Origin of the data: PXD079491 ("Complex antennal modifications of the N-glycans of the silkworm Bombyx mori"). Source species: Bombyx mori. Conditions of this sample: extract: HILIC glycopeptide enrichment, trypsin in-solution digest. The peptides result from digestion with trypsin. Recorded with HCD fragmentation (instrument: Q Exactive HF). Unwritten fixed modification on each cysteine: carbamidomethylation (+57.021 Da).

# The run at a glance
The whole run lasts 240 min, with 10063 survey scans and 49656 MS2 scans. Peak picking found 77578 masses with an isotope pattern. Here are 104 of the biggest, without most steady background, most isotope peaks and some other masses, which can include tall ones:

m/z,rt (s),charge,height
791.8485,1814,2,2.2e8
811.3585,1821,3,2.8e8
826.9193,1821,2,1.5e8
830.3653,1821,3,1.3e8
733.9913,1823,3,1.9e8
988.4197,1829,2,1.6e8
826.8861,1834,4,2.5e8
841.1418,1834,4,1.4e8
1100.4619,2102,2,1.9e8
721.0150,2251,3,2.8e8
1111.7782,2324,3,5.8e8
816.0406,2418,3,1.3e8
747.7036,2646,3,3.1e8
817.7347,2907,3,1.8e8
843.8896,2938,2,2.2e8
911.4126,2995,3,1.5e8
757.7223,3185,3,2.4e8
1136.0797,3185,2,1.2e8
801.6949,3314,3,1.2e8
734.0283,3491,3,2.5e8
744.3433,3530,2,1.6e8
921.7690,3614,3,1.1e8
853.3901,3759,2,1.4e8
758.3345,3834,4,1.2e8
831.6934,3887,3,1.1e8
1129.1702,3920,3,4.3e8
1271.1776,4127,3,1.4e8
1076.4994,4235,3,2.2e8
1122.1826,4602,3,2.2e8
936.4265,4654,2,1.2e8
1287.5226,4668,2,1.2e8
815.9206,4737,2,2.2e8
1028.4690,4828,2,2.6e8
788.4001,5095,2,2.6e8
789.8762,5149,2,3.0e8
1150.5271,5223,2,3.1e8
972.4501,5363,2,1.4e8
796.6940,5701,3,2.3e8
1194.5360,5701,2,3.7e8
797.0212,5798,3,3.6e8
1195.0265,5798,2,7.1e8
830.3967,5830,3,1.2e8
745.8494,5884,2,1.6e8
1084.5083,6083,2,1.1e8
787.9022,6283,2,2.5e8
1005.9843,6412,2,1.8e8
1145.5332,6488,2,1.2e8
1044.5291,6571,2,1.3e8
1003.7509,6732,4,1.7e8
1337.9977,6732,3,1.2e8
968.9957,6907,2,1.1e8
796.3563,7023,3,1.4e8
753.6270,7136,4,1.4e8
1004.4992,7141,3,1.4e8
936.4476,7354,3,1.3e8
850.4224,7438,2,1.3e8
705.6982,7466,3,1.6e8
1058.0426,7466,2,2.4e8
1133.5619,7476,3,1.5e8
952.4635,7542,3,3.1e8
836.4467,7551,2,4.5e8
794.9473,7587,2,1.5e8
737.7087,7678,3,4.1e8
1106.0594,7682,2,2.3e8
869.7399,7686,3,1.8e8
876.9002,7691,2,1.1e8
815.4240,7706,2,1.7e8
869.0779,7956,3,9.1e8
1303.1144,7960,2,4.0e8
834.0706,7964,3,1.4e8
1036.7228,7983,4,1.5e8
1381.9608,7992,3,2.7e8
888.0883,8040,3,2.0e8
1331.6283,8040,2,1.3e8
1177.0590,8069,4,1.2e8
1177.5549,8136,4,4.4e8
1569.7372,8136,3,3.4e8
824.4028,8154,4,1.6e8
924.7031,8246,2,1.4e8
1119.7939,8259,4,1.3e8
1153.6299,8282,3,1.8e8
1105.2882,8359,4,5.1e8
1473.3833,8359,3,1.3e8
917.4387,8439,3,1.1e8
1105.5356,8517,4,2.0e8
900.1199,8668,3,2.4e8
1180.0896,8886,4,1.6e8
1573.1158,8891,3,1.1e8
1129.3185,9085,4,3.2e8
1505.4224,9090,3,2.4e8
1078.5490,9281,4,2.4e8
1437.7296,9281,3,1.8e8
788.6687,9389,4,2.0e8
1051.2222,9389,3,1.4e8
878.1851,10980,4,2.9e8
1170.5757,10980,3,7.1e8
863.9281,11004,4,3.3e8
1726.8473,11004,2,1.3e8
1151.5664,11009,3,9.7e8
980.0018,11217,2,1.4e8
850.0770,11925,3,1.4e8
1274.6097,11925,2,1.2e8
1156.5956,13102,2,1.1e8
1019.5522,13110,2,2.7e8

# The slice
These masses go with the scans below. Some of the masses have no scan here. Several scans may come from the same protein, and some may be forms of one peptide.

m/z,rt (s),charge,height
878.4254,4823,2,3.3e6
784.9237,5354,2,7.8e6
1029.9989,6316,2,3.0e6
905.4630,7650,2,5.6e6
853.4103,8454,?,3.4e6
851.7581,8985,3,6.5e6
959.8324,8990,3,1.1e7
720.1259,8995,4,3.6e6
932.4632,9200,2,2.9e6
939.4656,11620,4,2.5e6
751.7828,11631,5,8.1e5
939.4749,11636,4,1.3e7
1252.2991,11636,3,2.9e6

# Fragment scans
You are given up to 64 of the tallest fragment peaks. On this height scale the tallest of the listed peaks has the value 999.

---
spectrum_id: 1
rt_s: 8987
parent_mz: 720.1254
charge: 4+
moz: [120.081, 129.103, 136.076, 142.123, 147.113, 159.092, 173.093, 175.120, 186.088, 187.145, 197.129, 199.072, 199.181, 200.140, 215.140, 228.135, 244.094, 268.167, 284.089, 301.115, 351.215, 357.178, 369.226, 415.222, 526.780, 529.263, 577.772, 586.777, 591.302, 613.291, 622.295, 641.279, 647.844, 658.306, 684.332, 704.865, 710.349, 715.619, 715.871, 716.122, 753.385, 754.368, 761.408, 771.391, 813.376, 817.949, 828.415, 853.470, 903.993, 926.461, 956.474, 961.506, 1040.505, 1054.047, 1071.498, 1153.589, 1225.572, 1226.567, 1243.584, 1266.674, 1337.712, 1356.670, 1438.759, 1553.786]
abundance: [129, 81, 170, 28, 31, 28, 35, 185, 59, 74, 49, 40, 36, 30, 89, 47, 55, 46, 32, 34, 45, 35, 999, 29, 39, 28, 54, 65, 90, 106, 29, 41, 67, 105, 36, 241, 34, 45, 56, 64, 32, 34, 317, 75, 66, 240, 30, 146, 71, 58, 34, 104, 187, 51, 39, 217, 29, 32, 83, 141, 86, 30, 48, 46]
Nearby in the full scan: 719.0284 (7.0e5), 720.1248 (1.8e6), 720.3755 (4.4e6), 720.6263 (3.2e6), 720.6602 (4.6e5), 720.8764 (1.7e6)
Ion assignments: 175.120 = y1+ +R, 369.226 = y3+ +PP, 526.780 = y9++, 591.302 = y10++ +E, 647.844 = y11++ +I, 704.865 = y12++ +N, 761.408 = y13++ +I, 817.949 = y14++ +I, 853.470 = y15++ +A, 903.993 = y16++ +T, 961.506 = y17++ +D, 1054.047 = y19++ +GQ, 215.140 = b2+ +IT, 415.222 = b4+ +AE, 529.263 = b5+ +N, 658.306 = b6+ +E, 771.391 = b7+ +L, 828.415 = b8+ +G, 956.474 = b9+ +Q, 1071.498 = b10+ +D, 1243.584 = b12+ +TA, 1356.670 = b13+ +I, 351.215 = y3-H2O+, 197.129 = b2-H2O+, 268.167 = b3-H2O+, 641.279 = b6-NH3+, 753.385 = b7-H2O+, 754.368 = b7-NH3+, 1225.572 = b12-H2O+, 1226.567 = b12-NH3+, 187.145 = a2+, 715.619 = p-H2O++++, 715.871 = p-NH3++++, 173.093 = int. TA, 186.088 = int. GQ, 200.140 = int. IN-CO, 228.135 = int. IN, 244.094 = int. EN, 301.115 = int. GQD, 357.178 = int. NEL, 716.122 = p-NH3++++ 13C
Proposed sequence: ITAENELGQDTAIINIEISDRPDPPR
Assignment confidence: confident

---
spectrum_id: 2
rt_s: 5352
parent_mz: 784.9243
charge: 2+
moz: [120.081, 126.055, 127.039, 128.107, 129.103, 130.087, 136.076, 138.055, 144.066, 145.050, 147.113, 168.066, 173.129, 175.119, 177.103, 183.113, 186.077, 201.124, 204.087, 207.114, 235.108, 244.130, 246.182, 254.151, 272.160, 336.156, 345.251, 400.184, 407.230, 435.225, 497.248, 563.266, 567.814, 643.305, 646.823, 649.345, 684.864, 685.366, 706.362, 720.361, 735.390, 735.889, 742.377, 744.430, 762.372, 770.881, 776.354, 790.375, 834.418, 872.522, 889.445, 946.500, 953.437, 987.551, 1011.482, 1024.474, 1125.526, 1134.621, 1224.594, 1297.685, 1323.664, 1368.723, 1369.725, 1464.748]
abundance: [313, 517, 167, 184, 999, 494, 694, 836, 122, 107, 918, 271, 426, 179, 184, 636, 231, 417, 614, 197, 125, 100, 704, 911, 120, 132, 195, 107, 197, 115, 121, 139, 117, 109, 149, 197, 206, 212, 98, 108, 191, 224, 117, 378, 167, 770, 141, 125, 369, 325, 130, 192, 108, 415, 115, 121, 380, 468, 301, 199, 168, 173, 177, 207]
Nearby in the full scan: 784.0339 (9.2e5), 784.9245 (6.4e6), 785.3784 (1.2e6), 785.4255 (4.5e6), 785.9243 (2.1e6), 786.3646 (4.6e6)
Ion assignments: 147.113 = y1+ +K, 246.182 = y2+ +V, 345.251 = y3+ +V, 744.430 = y7+, 872.522 = y8+ +K, 987.551 = y9+ +D, 1134.621 = y10+ +F, 567.814 = y10++, 1297.685 = y11+ +Y, 649.345 = y11++, 1368.723 = y12+ +A, 684.864 = y12++, 735.390 = y13++ +T, 201.124 = b2+ +VT, 272.160 = b3+ +A, 435.225 = b4+ +Y, 1011.482 = b9+, 1125.526 = b10+ +N, 563.266 = b10++, 1224.594 = b11+ +V, 1323.664 = b12+ +V, 129.103 = y1-H2O+, 130.087 = y1-NH3+, 183.113 = b2-H2O+, 254.151 = b3-H2O+, 173.129 = a2+, 407.230 = a4+, 207.114 = int. AY-CO, 235.108 = int. AY, 244.130 = int. DK, 336.156 = int. TAY, 400.184 = int. GENV, 120.081 = imm(F), 136.076 = imm(Y), 685.366 = y12++ 13C, 735.889 = y13++ 13C, 1369.725 = y12+ 13C
Proposed sequence: VTAYFDKGENVVVK
Assignment confidence: confident

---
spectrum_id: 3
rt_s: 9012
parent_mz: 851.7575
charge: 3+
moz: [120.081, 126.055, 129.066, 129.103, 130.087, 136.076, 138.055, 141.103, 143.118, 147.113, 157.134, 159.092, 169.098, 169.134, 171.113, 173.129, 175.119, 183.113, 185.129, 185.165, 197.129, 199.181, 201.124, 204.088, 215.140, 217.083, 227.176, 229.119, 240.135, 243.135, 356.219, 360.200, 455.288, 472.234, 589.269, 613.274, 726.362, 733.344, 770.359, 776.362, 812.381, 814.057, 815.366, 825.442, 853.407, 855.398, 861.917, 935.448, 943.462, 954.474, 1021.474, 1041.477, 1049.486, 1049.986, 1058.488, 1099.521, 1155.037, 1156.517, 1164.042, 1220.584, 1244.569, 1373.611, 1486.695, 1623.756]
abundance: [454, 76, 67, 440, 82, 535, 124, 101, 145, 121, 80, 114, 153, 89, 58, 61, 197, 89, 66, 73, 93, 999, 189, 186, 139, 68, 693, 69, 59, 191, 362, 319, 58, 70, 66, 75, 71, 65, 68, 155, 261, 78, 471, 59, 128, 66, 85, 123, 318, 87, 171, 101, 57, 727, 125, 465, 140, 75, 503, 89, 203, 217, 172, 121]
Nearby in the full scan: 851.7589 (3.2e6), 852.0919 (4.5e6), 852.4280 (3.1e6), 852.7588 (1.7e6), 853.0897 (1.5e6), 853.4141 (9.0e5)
Ion assignments: 175.119 = y1+ +R, 360.200 = y4+ +GGA, 589.269 = y6+ +ND, 815.366 = y8+ +PE, 943.462 = y9+ +K, 472.234 = y9++, 1058.488 = y10+ +D, 1244.569 = y11+ +W, 1373.611 = y12+ +E, 1486.695 = y13+ +L, 1623.756 = y14+ +H, 812.381 = y14++, 861.917 = y15++ +V, 935.448 = y16++ +F, 1021.474 = y18++ +GD, 1049.986 = y19++ +G, 1099.521 = y20++ +V, 733.344 = y20+++, 1164.042 = y21++ +E, 776.362 = y21+++, 1220.584 = y22++ +L, 814.057 = y22+++, 227.176 = b2+ +IL, 356.219 = b3+ +E, 455.288 = b4+ +V, 853.407 = y15-NH3++, 1155.037 = y21-H2O++, 199.181 = a2+, 129.066 = int. GA, 201.124 = int. EV-CO, 215.140 = int. LE-CO, 229.119 = int. EV, 243.135 = int. LE, 120.081 = imm(F), 159.092 = imm(W)
Proposed sequence: ILEVGGDFVHLEWDKPENDGGAR
Assignment confidence: confident

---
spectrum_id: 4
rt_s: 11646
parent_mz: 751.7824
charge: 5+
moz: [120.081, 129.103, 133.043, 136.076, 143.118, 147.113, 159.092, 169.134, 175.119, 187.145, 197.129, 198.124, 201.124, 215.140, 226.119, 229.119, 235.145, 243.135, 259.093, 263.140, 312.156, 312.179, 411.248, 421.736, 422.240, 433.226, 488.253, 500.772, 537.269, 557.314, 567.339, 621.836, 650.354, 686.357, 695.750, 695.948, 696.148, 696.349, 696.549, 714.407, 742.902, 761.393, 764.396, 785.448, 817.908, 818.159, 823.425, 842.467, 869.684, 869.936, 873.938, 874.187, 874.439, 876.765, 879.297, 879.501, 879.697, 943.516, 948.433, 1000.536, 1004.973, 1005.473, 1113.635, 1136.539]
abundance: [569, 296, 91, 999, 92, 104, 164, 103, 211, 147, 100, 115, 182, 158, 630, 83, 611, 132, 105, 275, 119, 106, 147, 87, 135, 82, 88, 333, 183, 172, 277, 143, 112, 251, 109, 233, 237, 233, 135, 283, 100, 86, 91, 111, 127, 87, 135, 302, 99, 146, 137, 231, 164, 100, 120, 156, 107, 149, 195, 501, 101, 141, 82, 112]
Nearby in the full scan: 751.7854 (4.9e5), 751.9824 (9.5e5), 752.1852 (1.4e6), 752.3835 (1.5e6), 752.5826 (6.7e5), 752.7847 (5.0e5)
Ion assignments: 175.119 = y1+ +R, 312.179 = y2+ +H, 411.248 = y3+ +V, 567.339 = y5+ +GV, 714.407 = y6+ +F, 785.448 = y7+ +A, 842.467 = y8+ +G, 421.736 = y8++, 943.516 = y9+ +T, 1000.536 = y10+ +G, 500.772 = y10++, 557.314 = y11++ +I, 621.836 = y12++ +E, 686.357 = y13++ +E, 742.902 = y14++ +L, 761.393 = y20+++, 823.425 = y22+++ +SV, 876.765 = y23+++ +C, 263.140 = b2+ +YV, 488.253 = b4+ +PQ, 235.145 = a2+, 169.134 = int. VP-CO, 197.129 = int. VP, 198.124 = int. PQ-CO, 201.124 = int. DI-CO, 215.140 = int. LE-CO, 226.119 = int. PQ, 229.119 = int. DI, 243.135 = int. LE, 259.093 = int. EE, 312.156 = int. PVD, 422.240 = int. VPQP, 537.269 = int. PQPVD, 650.354 = int. PQPVDI, 120.081 = imm(F), 133.043 = imm(C(cam)), 136.076 = imm(Y)
Proposed sequence: YVPQPVDINTCSVYDKYDILEEIGTGAFGVVHR
Assignment confidence: confident

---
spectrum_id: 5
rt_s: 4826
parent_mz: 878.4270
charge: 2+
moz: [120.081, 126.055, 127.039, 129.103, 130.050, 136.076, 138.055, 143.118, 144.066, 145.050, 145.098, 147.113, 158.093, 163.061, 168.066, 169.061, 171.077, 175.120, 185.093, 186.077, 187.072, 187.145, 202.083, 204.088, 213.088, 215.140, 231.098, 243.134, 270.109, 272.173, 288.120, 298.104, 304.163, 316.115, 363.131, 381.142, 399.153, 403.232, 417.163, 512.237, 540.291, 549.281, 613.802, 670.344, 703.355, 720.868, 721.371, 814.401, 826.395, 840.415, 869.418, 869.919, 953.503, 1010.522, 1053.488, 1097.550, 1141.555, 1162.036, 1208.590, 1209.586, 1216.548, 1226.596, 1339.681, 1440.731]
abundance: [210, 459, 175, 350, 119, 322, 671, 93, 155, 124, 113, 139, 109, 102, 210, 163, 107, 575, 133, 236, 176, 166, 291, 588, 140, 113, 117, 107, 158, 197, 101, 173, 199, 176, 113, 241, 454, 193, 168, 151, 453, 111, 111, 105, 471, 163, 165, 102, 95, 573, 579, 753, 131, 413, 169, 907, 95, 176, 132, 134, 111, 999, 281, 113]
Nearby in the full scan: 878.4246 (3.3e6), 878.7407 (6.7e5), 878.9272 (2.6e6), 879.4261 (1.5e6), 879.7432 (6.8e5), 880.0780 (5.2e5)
Ion assignments: 175.120 = y1+ +R, 304.163 = y2+ +E, 403.232 = y3+ +V, 540.291 = y4+ +H, 703.355 = y5+ +Y, 840.415 = y6+ +H, 953.503 = y7+ +L, 1010.522 = y8+ +G, 1097.550 = y9+ +S, 549.281 = y9++, 1226.596 = y10+ +E, 613.802 = y10++, 1339.681 = y11+ +I, 670.344 = y11++, 1440.731 = y12+ +T, 720.868 = y12++, 187.072 = b2+ +EG, 316.115 = b3+ +E, 417.163 = b4+ +T, 1053.488 = b10+, 1216.548 = b11+ +Y, 158.093 = y1-NH3+, 1208.590 = y10-H2O+, 169.061 = b2-H2O+, 298.104 = b3-H2O+, 399.153 = b4-H2O+, 512.237 = b5-H2O+, 288.120 = a3+, 869.418 = p-H2O++, 187.145 = int. TI-CO, 213.088 = int. ET-H2O, 215.140 = int. TI, 231.098 = int. ET, 243.134 = int. IE, 136.076 = imm(Y), 721.371 = y12++ 13C, 869.919 = p-H2O++ 13C, 1209.586 = y10-H2O+ 13C
Proposed sequence: EGETIESGLHYHVER
Assignment confidence: confident

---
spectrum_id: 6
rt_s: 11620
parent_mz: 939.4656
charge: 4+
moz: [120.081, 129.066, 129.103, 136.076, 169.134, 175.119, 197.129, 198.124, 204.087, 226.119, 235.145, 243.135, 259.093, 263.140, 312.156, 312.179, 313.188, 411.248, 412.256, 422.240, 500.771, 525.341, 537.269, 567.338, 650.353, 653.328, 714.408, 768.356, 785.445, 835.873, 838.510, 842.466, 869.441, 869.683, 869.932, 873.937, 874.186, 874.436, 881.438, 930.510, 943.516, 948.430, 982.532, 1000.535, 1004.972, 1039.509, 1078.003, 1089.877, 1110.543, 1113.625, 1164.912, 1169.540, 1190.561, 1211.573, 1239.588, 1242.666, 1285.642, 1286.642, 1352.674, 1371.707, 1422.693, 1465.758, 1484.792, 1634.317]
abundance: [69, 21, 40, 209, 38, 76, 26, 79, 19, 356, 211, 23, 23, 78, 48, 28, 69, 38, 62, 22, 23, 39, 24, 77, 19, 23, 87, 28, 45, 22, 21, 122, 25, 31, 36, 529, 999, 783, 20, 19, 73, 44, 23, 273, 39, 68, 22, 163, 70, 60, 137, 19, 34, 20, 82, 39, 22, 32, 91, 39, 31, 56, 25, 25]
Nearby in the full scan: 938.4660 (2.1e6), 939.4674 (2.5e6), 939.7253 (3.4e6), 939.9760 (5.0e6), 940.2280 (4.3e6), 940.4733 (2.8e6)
The same neutral mass as scan 4, at another charge and at about the same time. The peaks in common include that scan's y3+, y5+, y6+, y7+, y8+, y9+, y10+ and y10++.
Ion assignments: 175.119 = y1+ +R, 312.179 = y2+ +H, 411.248 = y3+ +V, 567.338 = y5+ +GV, 714.408 = y6+ +F, 785.445 = y7+ +A, 842.466 = y8+ +G, 943.516 = y9+ +T, 1000.535 = y10+ +G, 500.771 = y10++, 1113.625 = y11+ +I, 1242.666 = y12+ +E, 1371.707 = y13+ +E, 1484.792 = y14+ +L, 1634.317 = y29++, 1089.877 = y29+++, 1164.912 = y31+++ +PQ, 873.937 = y31++++, 263.140 = b2+ +YV, 982.532 = y10-H2O+, 1110.543 = b10-NH3+, 235.145 = a2+, 312.156 = int. PVD, 422.240 = int. VPQP, 537.269 = int. PQPVD, 650.353 = int. PQPVDI, 120.081 = imm(F), 136.076 = imm(Y), 874.186 = y31++++ 13C, 874.436 = y31++++ 13C2
Proposed sequence: YVPQPVDINTCSVYDKYDILEEIGTGAFGVVHR
Assignment confidence: probable
Probably mixed in: IAQVILEATGLDVESYR, 2+, precursor 939.02. Ions: 313.188 = b3+, 412.256 = b4+, 525.341 = b5+, 653.328 = y5+, 768.356 = y6+, 838.510 = b8+, 881.438 = y7+, 1039.509 = y9+, 1239.588 = y11+, 1352.674 = y12+, 1465.758 = y13+

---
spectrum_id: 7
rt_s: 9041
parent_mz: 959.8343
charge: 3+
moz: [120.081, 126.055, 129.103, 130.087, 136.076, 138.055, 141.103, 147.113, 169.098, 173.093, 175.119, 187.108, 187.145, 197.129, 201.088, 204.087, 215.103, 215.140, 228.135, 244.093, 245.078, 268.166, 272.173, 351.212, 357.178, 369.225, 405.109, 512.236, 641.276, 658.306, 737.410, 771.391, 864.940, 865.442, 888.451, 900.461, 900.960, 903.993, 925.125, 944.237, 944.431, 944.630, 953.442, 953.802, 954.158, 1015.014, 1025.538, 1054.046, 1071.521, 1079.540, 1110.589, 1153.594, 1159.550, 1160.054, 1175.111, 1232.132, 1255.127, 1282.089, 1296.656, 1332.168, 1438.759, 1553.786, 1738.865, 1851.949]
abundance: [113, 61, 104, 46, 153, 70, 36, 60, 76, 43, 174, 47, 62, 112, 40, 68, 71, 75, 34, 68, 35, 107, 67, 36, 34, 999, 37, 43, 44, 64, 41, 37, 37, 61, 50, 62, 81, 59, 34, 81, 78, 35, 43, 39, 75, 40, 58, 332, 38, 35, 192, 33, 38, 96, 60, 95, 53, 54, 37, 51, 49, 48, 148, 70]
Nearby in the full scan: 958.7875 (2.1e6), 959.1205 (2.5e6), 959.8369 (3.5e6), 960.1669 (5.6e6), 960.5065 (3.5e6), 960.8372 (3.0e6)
Same neutral mass as scan 1, at another charge. The peaks in common include that scan's b2+, b6+, b7+, y1+, y3+, y16++ and y19++.
Ion assignments: 175.119 = y1+ +R, 272.173 = y2+ +P, 369.225 = y3+ +P, 737.410 = y6+ +RPD, 903.993 = y16++, 1025.538 = y18++ +QD, 1054.046 = y19++ +G, 1110.589 = y20++ +L, 1175.111 = y21++ +E, 1232.132 = y22++ +N, 1296.656 = y23++ +E, 1332.168 = y24++ +A, 888.451 = y24+++, 215.140 = b2+ +IT, 658.306 = b6+, 771.391 = b7+ +L, 1255.127 = b23++, 197.129 = b2-H2O+, 268.166 = b3-H2O+, 512.236 = b5-NH3+, 641.276 = b6-NH3+, 187.145 = a2+, 954.158 = p-NH3+++, 173.093 = int. TA, 201.088 = int. AE, 228.135 = int. IN, 244.093 = int. EN, 357.178 = int. NEL
Proposed sequence: ITAENELGQDTAIINIEISDRPDPPR
Assignment confidence: probable

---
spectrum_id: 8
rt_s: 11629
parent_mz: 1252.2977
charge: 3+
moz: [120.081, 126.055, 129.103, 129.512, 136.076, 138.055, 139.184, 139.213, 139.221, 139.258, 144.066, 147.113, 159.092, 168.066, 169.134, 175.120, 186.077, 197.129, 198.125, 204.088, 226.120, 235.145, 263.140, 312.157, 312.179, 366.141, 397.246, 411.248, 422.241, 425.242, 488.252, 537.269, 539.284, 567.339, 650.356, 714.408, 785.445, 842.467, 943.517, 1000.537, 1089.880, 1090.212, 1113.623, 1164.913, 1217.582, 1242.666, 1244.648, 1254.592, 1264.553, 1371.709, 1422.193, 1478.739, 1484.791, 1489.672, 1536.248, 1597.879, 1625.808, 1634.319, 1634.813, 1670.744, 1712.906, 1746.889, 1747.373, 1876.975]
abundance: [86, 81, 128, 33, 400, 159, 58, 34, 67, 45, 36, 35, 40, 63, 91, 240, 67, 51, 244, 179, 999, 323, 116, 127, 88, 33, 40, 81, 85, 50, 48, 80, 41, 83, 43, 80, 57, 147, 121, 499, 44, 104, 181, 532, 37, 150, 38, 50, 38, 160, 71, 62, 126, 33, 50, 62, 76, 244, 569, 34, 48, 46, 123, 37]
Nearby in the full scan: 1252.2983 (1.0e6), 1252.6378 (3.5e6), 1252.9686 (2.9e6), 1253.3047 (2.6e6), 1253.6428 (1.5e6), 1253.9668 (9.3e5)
The same neutral mass as scan 4, in a different charge state and at about the same time. Recurring here: that scan's y2+, y3+, y5+, y6+, y7+, y8+, y9+ and y10+.
Ion assignments: 175.120 = y1+ +R, 312.179 = y2+ +H, 411.248 = y3+ +V, 567.339 = y5+ +GV, 714.408 = y6+ +F, 785.445 = y7+ +A, 842.467 = y8+ +G, 943.517 = y9+ +T, 1000.537 = y10+ +G, 1113.623 = y11+ +I, 1242.666 = y12+ +E, 1371.709 = y13+ +E, 1484.791 = y14+ +L, 1597.879 = y15+ +I, 1712.906 = y16+ +D, 1422.193 = y25++, 1478.739 = y26++ +I, 1536.248 = y27++ +D, 1634.319 = y29++ +PV, 1164.913 = y31+++ +PQ, 263.140 = b2+ +YV, 488.252 = b4+ +PQ, 1625.808 = y29-NH3++, 235.145 = a2+, 169.134 = int. VP-CO, 197.129 = int. VP, 198.125 = int. PQ-CO, 226.120 = int. PQ, 312.157 = int. PVD, 422.241 = int. VPQP, 425.242 = int. PVDI, 537.269 = int. PQPVD, 539.284 = int. PVDIN, 650.356 = int. PQPVDI, 120.081 = imm(F), 136.076 = imm(Y), 1634.813 = y29++ 13C
Proposed sequence: YVPQPVDINTCSVYDKYDILEEIGTGAFGVVHR
Assignment confidence: confident

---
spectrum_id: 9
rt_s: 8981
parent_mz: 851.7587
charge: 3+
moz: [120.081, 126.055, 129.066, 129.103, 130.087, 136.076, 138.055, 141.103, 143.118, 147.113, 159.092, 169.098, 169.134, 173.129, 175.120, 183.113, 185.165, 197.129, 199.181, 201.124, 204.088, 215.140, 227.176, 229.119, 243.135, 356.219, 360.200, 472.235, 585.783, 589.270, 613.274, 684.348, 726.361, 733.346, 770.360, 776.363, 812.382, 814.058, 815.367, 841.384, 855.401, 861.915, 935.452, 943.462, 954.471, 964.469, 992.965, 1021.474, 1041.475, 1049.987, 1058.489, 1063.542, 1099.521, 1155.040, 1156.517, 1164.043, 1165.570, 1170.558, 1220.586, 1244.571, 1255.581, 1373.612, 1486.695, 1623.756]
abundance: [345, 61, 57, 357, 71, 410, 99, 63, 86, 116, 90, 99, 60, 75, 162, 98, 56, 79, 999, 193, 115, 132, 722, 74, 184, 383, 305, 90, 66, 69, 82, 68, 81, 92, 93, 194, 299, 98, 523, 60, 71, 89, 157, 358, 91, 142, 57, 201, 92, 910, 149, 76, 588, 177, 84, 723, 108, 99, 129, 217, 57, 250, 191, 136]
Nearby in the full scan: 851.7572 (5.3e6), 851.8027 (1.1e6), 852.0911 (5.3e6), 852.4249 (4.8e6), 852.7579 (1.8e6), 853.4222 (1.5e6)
The same precursor as scan 3. The peaks in common include that scan's y18++, y19++, y20++, y20+++, y21++, y21+++, y22++ and y22+++.
Ion assignments: 175.120 = y1+ +R, 360.200 = y4+ +GGA, 589.270 = y6+ +ND, 815.367 = y8+ +PE, 943.462 = y9+ +K, 472.235 = y9++, 1058.489 = y10+ +D, 1244.571 = y11+ +W, 1373.612 = y12+ +E, 1486.695 = y13+ +L, 1623.756 = y14+ +H, 812.382 = y14++, 861.915 = y15++ +V, 935.452 = y16++ +F, 992.965 = y17++ +D, 1021.474 = y18++ +G, 1049.987 = y19++ +G, 1099.521 = y20++ +V, 733.346 = y20+++, 1164.043 = y21++ +E, 776.363 = y21+++, 1220.586 = y22++ +L, 814.058 = y22+++, 227.176 = b2+ +IL, 356.219 = b3+ +E, 1155.040 = y21-H2O++, 199.181 = a2+, 129.066 = int. GA, 201.124 = int. EV-CO, 215.140 = int. LE-CO, 229.119 = int. EV, 243.135 = int. LE, 120.081 = imm(F), 159.092 = imm(W)
Proposed sequence: ILEVGGDFVHLEWDKPENDGGAR
Assignment confidence: confident

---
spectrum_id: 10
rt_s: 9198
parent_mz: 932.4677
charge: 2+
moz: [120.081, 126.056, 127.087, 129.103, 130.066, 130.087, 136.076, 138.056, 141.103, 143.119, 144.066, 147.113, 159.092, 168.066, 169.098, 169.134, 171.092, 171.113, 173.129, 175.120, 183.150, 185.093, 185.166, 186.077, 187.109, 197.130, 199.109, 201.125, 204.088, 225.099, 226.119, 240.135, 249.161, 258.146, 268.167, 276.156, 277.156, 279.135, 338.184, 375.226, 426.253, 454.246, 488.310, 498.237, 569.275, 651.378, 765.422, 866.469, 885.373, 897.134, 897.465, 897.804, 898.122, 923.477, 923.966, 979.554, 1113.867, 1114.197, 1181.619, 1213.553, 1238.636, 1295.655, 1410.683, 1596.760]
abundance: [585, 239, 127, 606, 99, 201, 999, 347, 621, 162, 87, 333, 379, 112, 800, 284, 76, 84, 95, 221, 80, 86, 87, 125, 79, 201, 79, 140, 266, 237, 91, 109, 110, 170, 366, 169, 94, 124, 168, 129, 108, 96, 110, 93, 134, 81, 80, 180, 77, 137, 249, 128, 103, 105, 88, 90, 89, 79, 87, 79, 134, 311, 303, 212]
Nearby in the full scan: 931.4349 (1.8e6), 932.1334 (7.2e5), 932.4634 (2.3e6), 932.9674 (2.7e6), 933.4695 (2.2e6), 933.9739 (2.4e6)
Ion assignments: 147.113 = y1+ +K, 276.156 = y2+ +E, 375.226 = y3+ +V, 488.310 = y4+ +L, 651.378 = y5+ +Y, 765.422 = y6+ +N, 866.469 = y7+ +T, 979.554 = y8+ +I, 1181.619 = y10+ +SD, 1238.636 = y11+ +G, 1295.655 = y12+ +G, 1410.683 = y13+ +D, 1596.760 = y14+ +W, 169.098 = b2+ +AP, 268.167 = b3+ +V, 454.246 = b4+ +W, 569.275 = b5+ +D, 885.373 = b9+, 1213.553 = b12+ +ITN, 129.103 = y1-H2O+, 130.087 = y1-NH3+, 258.146 = y2-H2O+, 141.103 = a2+, 426.253 = a4+, 169.134 = int. PV-CO, 197.130 = int. PV, 249.161 = int. YL-CO, 277.156 = int. YL, 498.237 = int. PVWD, 136.076 = imm(Y), 159.092 = imm(W)
Proposed sequence: APVWDGGSDITNYLVEK
Assignment confidence: confident

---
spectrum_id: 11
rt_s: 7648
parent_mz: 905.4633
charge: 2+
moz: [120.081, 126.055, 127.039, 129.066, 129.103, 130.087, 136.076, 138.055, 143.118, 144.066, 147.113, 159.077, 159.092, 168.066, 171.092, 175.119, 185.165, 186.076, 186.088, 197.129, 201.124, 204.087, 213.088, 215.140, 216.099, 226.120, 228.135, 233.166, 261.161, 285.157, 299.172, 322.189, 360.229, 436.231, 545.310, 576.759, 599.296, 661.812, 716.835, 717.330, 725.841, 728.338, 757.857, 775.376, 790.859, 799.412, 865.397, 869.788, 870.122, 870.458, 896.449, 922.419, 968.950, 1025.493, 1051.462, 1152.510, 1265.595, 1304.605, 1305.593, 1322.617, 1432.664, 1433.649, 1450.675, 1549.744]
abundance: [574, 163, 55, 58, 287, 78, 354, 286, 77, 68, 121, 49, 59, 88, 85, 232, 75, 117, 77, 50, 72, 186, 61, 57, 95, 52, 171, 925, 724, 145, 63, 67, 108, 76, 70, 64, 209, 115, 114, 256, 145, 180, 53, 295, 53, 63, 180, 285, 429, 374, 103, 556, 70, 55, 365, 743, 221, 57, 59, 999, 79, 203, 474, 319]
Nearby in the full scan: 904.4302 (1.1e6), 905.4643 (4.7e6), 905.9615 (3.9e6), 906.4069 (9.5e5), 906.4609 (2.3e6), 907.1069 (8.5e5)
Ion assignments: 175.119 = y1+ +R, 322.189 = y2+ +F, 436.231 = y3+ +N, 599.296 = y4+ +Y, 728.338 = y5+ +E, 865.397 = y6+ +H, 922.419 = y7+ +G, 1051.462 = y8+ +E, 1152.510 = y9+ +T, 576.759 = y9++, 1265.595 = y10+ +L, 1322.617 = y11+ +G, 661.812 = y11++, 1450.675 = y12+ +Q, 725.841 = y12++, 1549.744 = y13+ +V, 775.376 = y13++, 261.161 = b2+ +FI, 360.229 = b3+ +V, 545.310 = b5+ +QG, 1304.605 = y11-H2O+, 1305.593 = y11-NH3+, 1432.664 = y12-H2O+, 1433.649 = y12-NH3+, 716.835 = y12-H2O++, 717.330 = y12-NH3++, 233.166 = a2+, 896.449 = p-H2O++, 186.088 = int. QG, 197.129 = int. LT-H2O, 215.140 = int. LT, 228.135 = int. VQ, 285.157 = int. VQG, 299.172 = int. QGL, 120.081 = imm(F), 136.076 = imm(Y)
Proposed sequence: FIVQGLTEGHEYNFR
Assignment confidence: confident

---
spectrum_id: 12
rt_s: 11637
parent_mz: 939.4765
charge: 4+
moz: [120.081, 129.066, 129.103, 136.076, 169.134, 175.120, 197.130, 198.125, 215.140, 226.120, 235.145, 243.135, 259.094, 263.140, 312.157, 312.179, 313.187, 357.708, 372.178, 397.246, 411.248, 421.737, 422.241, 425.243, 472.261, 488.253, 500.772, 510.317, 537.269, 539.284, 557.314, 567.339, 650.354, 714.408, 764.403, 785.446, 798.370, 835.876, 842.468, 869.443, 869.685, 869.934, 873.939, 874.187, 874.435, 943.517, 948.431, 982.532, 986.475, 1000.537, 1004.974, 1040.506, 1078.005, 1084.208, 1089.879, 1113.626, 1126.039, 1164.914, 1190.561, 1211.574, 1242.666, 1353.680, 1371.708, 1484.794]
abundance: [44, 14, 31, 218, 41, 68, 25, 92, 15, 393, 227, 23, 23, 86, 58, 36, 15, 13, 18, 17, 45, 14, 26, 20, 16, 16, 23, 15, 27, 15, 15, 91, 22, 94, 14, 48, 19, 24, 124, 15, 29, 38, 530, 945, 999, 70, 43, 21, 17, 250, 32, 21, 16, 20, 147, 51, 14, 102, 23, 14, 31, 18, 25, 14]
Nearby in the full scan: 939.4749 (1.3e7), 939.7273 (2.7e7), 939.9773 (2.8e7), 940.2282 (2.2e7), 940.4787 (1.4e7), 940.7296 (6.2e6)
The same neutral mass as scan 4, in a different charge state and at about the same time. Shared peaks include scan 4's y6+, y7+, y8+, y8++, y9+, y10+, y10++ and y11++.
Ion assignments: 175.120 = y1+ +R, 312.179 = y2+ +H, 411.248 = y3+ +V, 510.317 = y4+ +V, 567.339 = y5+ +G, 714.408 = y6+ +F, 357.708 = y6++, 785.446 = y7+ +A, 842.468 = y8+ +G, 421.737 = y8++, 943.517 = y9+ +T, 472.261 = y9++, 1000.537 = y10+ +G, 500.772 = y10++, 1113.626 = y11+ +I, 557.314 = y11++, 1242.666 = y12+ +E, 1371.708 = y13+ +E, 1484.794 = y14+ +L, 1089.879 = y29+++, 1164.914 = y31+++ +PQ, 873.939 = y31++++, 263.140 = b2+ +YV, 488.253 = b4+ +PQ, 982.532 = y10-H2O+, 235.145 = a2+, 312.157 = int. PVD, 372.178 = int. LEE, 422.241 = int. VPQP, 425.243 = int. PVDI, 537.269 = int. PQPVD, 539.284 = int. PVDIN, 650.354 = int. PQPVDI, 120.081 = imm(F), 136.076 = imm(Y), 874.187 = y31++++ 13C, 874.435 = y31++++ 13C2
Proposed sequence: YVPQPVDINTCSVYDKYDILEEIGTGAFGVVHR
Assignment confidence: confident

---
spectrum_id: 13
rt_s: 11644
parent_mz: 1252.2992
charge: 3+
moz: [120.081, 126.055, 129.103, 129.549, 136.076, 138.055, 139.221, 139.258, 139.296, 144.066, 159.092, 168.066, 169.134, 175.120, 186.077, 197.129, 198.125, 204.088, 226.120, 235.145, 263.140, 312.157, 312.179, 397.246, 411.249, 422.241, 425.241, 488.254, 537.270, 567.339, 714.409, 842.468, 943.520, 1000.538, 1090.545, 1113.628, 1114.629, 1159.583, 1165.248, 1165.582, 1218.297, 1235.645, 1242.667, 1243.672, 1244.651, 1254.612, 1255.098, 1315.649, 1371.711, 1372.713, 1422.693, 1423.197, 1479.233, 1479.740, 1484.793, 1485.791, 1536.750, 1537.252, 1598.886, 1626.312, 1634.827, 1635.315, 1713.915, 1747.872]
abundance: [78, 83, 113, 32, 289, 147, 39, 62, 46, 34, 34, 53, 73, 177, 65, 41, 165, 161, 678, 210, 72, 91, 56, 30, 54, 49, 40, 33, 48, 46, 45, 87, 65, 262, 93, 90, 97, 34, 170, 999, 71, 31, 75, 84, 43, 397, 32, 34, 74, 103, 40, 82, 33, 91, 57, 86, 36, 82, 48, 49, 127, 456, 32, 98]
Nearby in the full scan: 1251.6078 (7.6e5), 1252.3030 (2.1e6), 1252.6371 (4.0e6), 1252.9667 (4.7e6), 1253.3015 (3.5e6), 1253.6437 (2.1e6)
Same neutral mass as scan 4, at another charge and at about the same time. Shared peaks include scan 4's y1+, y2+, y3+, y5+, y6+, y8+, y9+ and y10+.
Ion assignments: 175.120 = y1+ +R, 312.179 = y2+ +H, 411.249 = y3+ +V, 567.339 = y5+ +GV, 714.409 = y6+ +F, 842.468 = y8+ +GA, 943.520 = y9+ +T, 1000.538 = y10+ +G, 1113.628 = y11+ +I, 1242.667 = y12+ +E, 1371.711 = y13+ +E, 1484.793 = y14+ +L, 263.140 = b2+ +YV, 488.254 = b4+ +PQ, 235.145 = a2+, 312.157 = int. PVD, 422.241 = int. VPQP, 425.241 = int. PVDI, 537.270 = int. PQPVD, 120.081 = imm(F), 136.076 = imm(Y), 1114.629 = y11+ 13C, 1243.672 = y12+ 13C, 1372.713 = y13+ 13C, 1485.791 = y14+ 13C
Proposed sequence: YVPQPVDINTCSVYDKYDILEEIGTGAFGVVHR
Assignment confidence: probable

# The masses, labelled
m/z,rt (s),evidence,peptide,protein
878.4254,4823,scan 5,EGETIESGLHYHVER,Hemolin (A0A8R2M820)
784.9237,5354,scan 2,VTAYFDKGENVVVK,Hemolin (A0A8R2M820)
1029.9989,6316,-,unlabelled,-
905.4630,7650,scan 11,FIVQGLTEGHEYNFR,Hemolin (A0A8R2M820)
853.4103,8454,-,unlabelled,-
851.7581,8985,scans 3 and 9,ILEVGGDFVHLEWDKPENDGGAR,Hemolin (A0A8R2M820)
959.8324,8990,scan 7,ITAENELGQDTAIINIEISDRPDPPR,Hemolin (A0A8R2M820)
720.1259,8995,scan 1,ITAENELGQDTAIINIEISDRPDPPR,Hemolin (A0A8R2M820)
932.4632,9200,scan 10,APVWDGGSDITNYLVEK,Hemolin (A0A8R2M820)
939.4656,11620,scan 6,YVPQPVDINTCSVYDKYDILEEIGTGAFGVVHR,Hemolin (A0A8R2M820)
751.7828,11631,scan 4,YVPQPVDINTCSVYDKYDILEEIGTGAFGVVHR,Hemolin (A0A8R2M820)
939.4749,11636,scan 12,YVPQPVDINTCSVYDKYDILEEIGTGAFGVVHR,Hemolin (A0A8R2M820)
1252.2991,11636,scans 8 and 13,YVPQPVDINTCSVYDKYDILEEIGTGAFGVVHR,Hemolin (A0A8R2M820)

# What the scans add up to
- Scans 1, 2, 3, 4, 5, 6, 7, 8, 9, 10, 11, 12 and 13: 7 peptides of Hemolin (A0A8R2M820). These scans cover residues 8456-8470, 8506-8528, 8704-8717, 8733-8747, 8769-8794, 8812-8828 and 8927-8959 of its 9878 residues.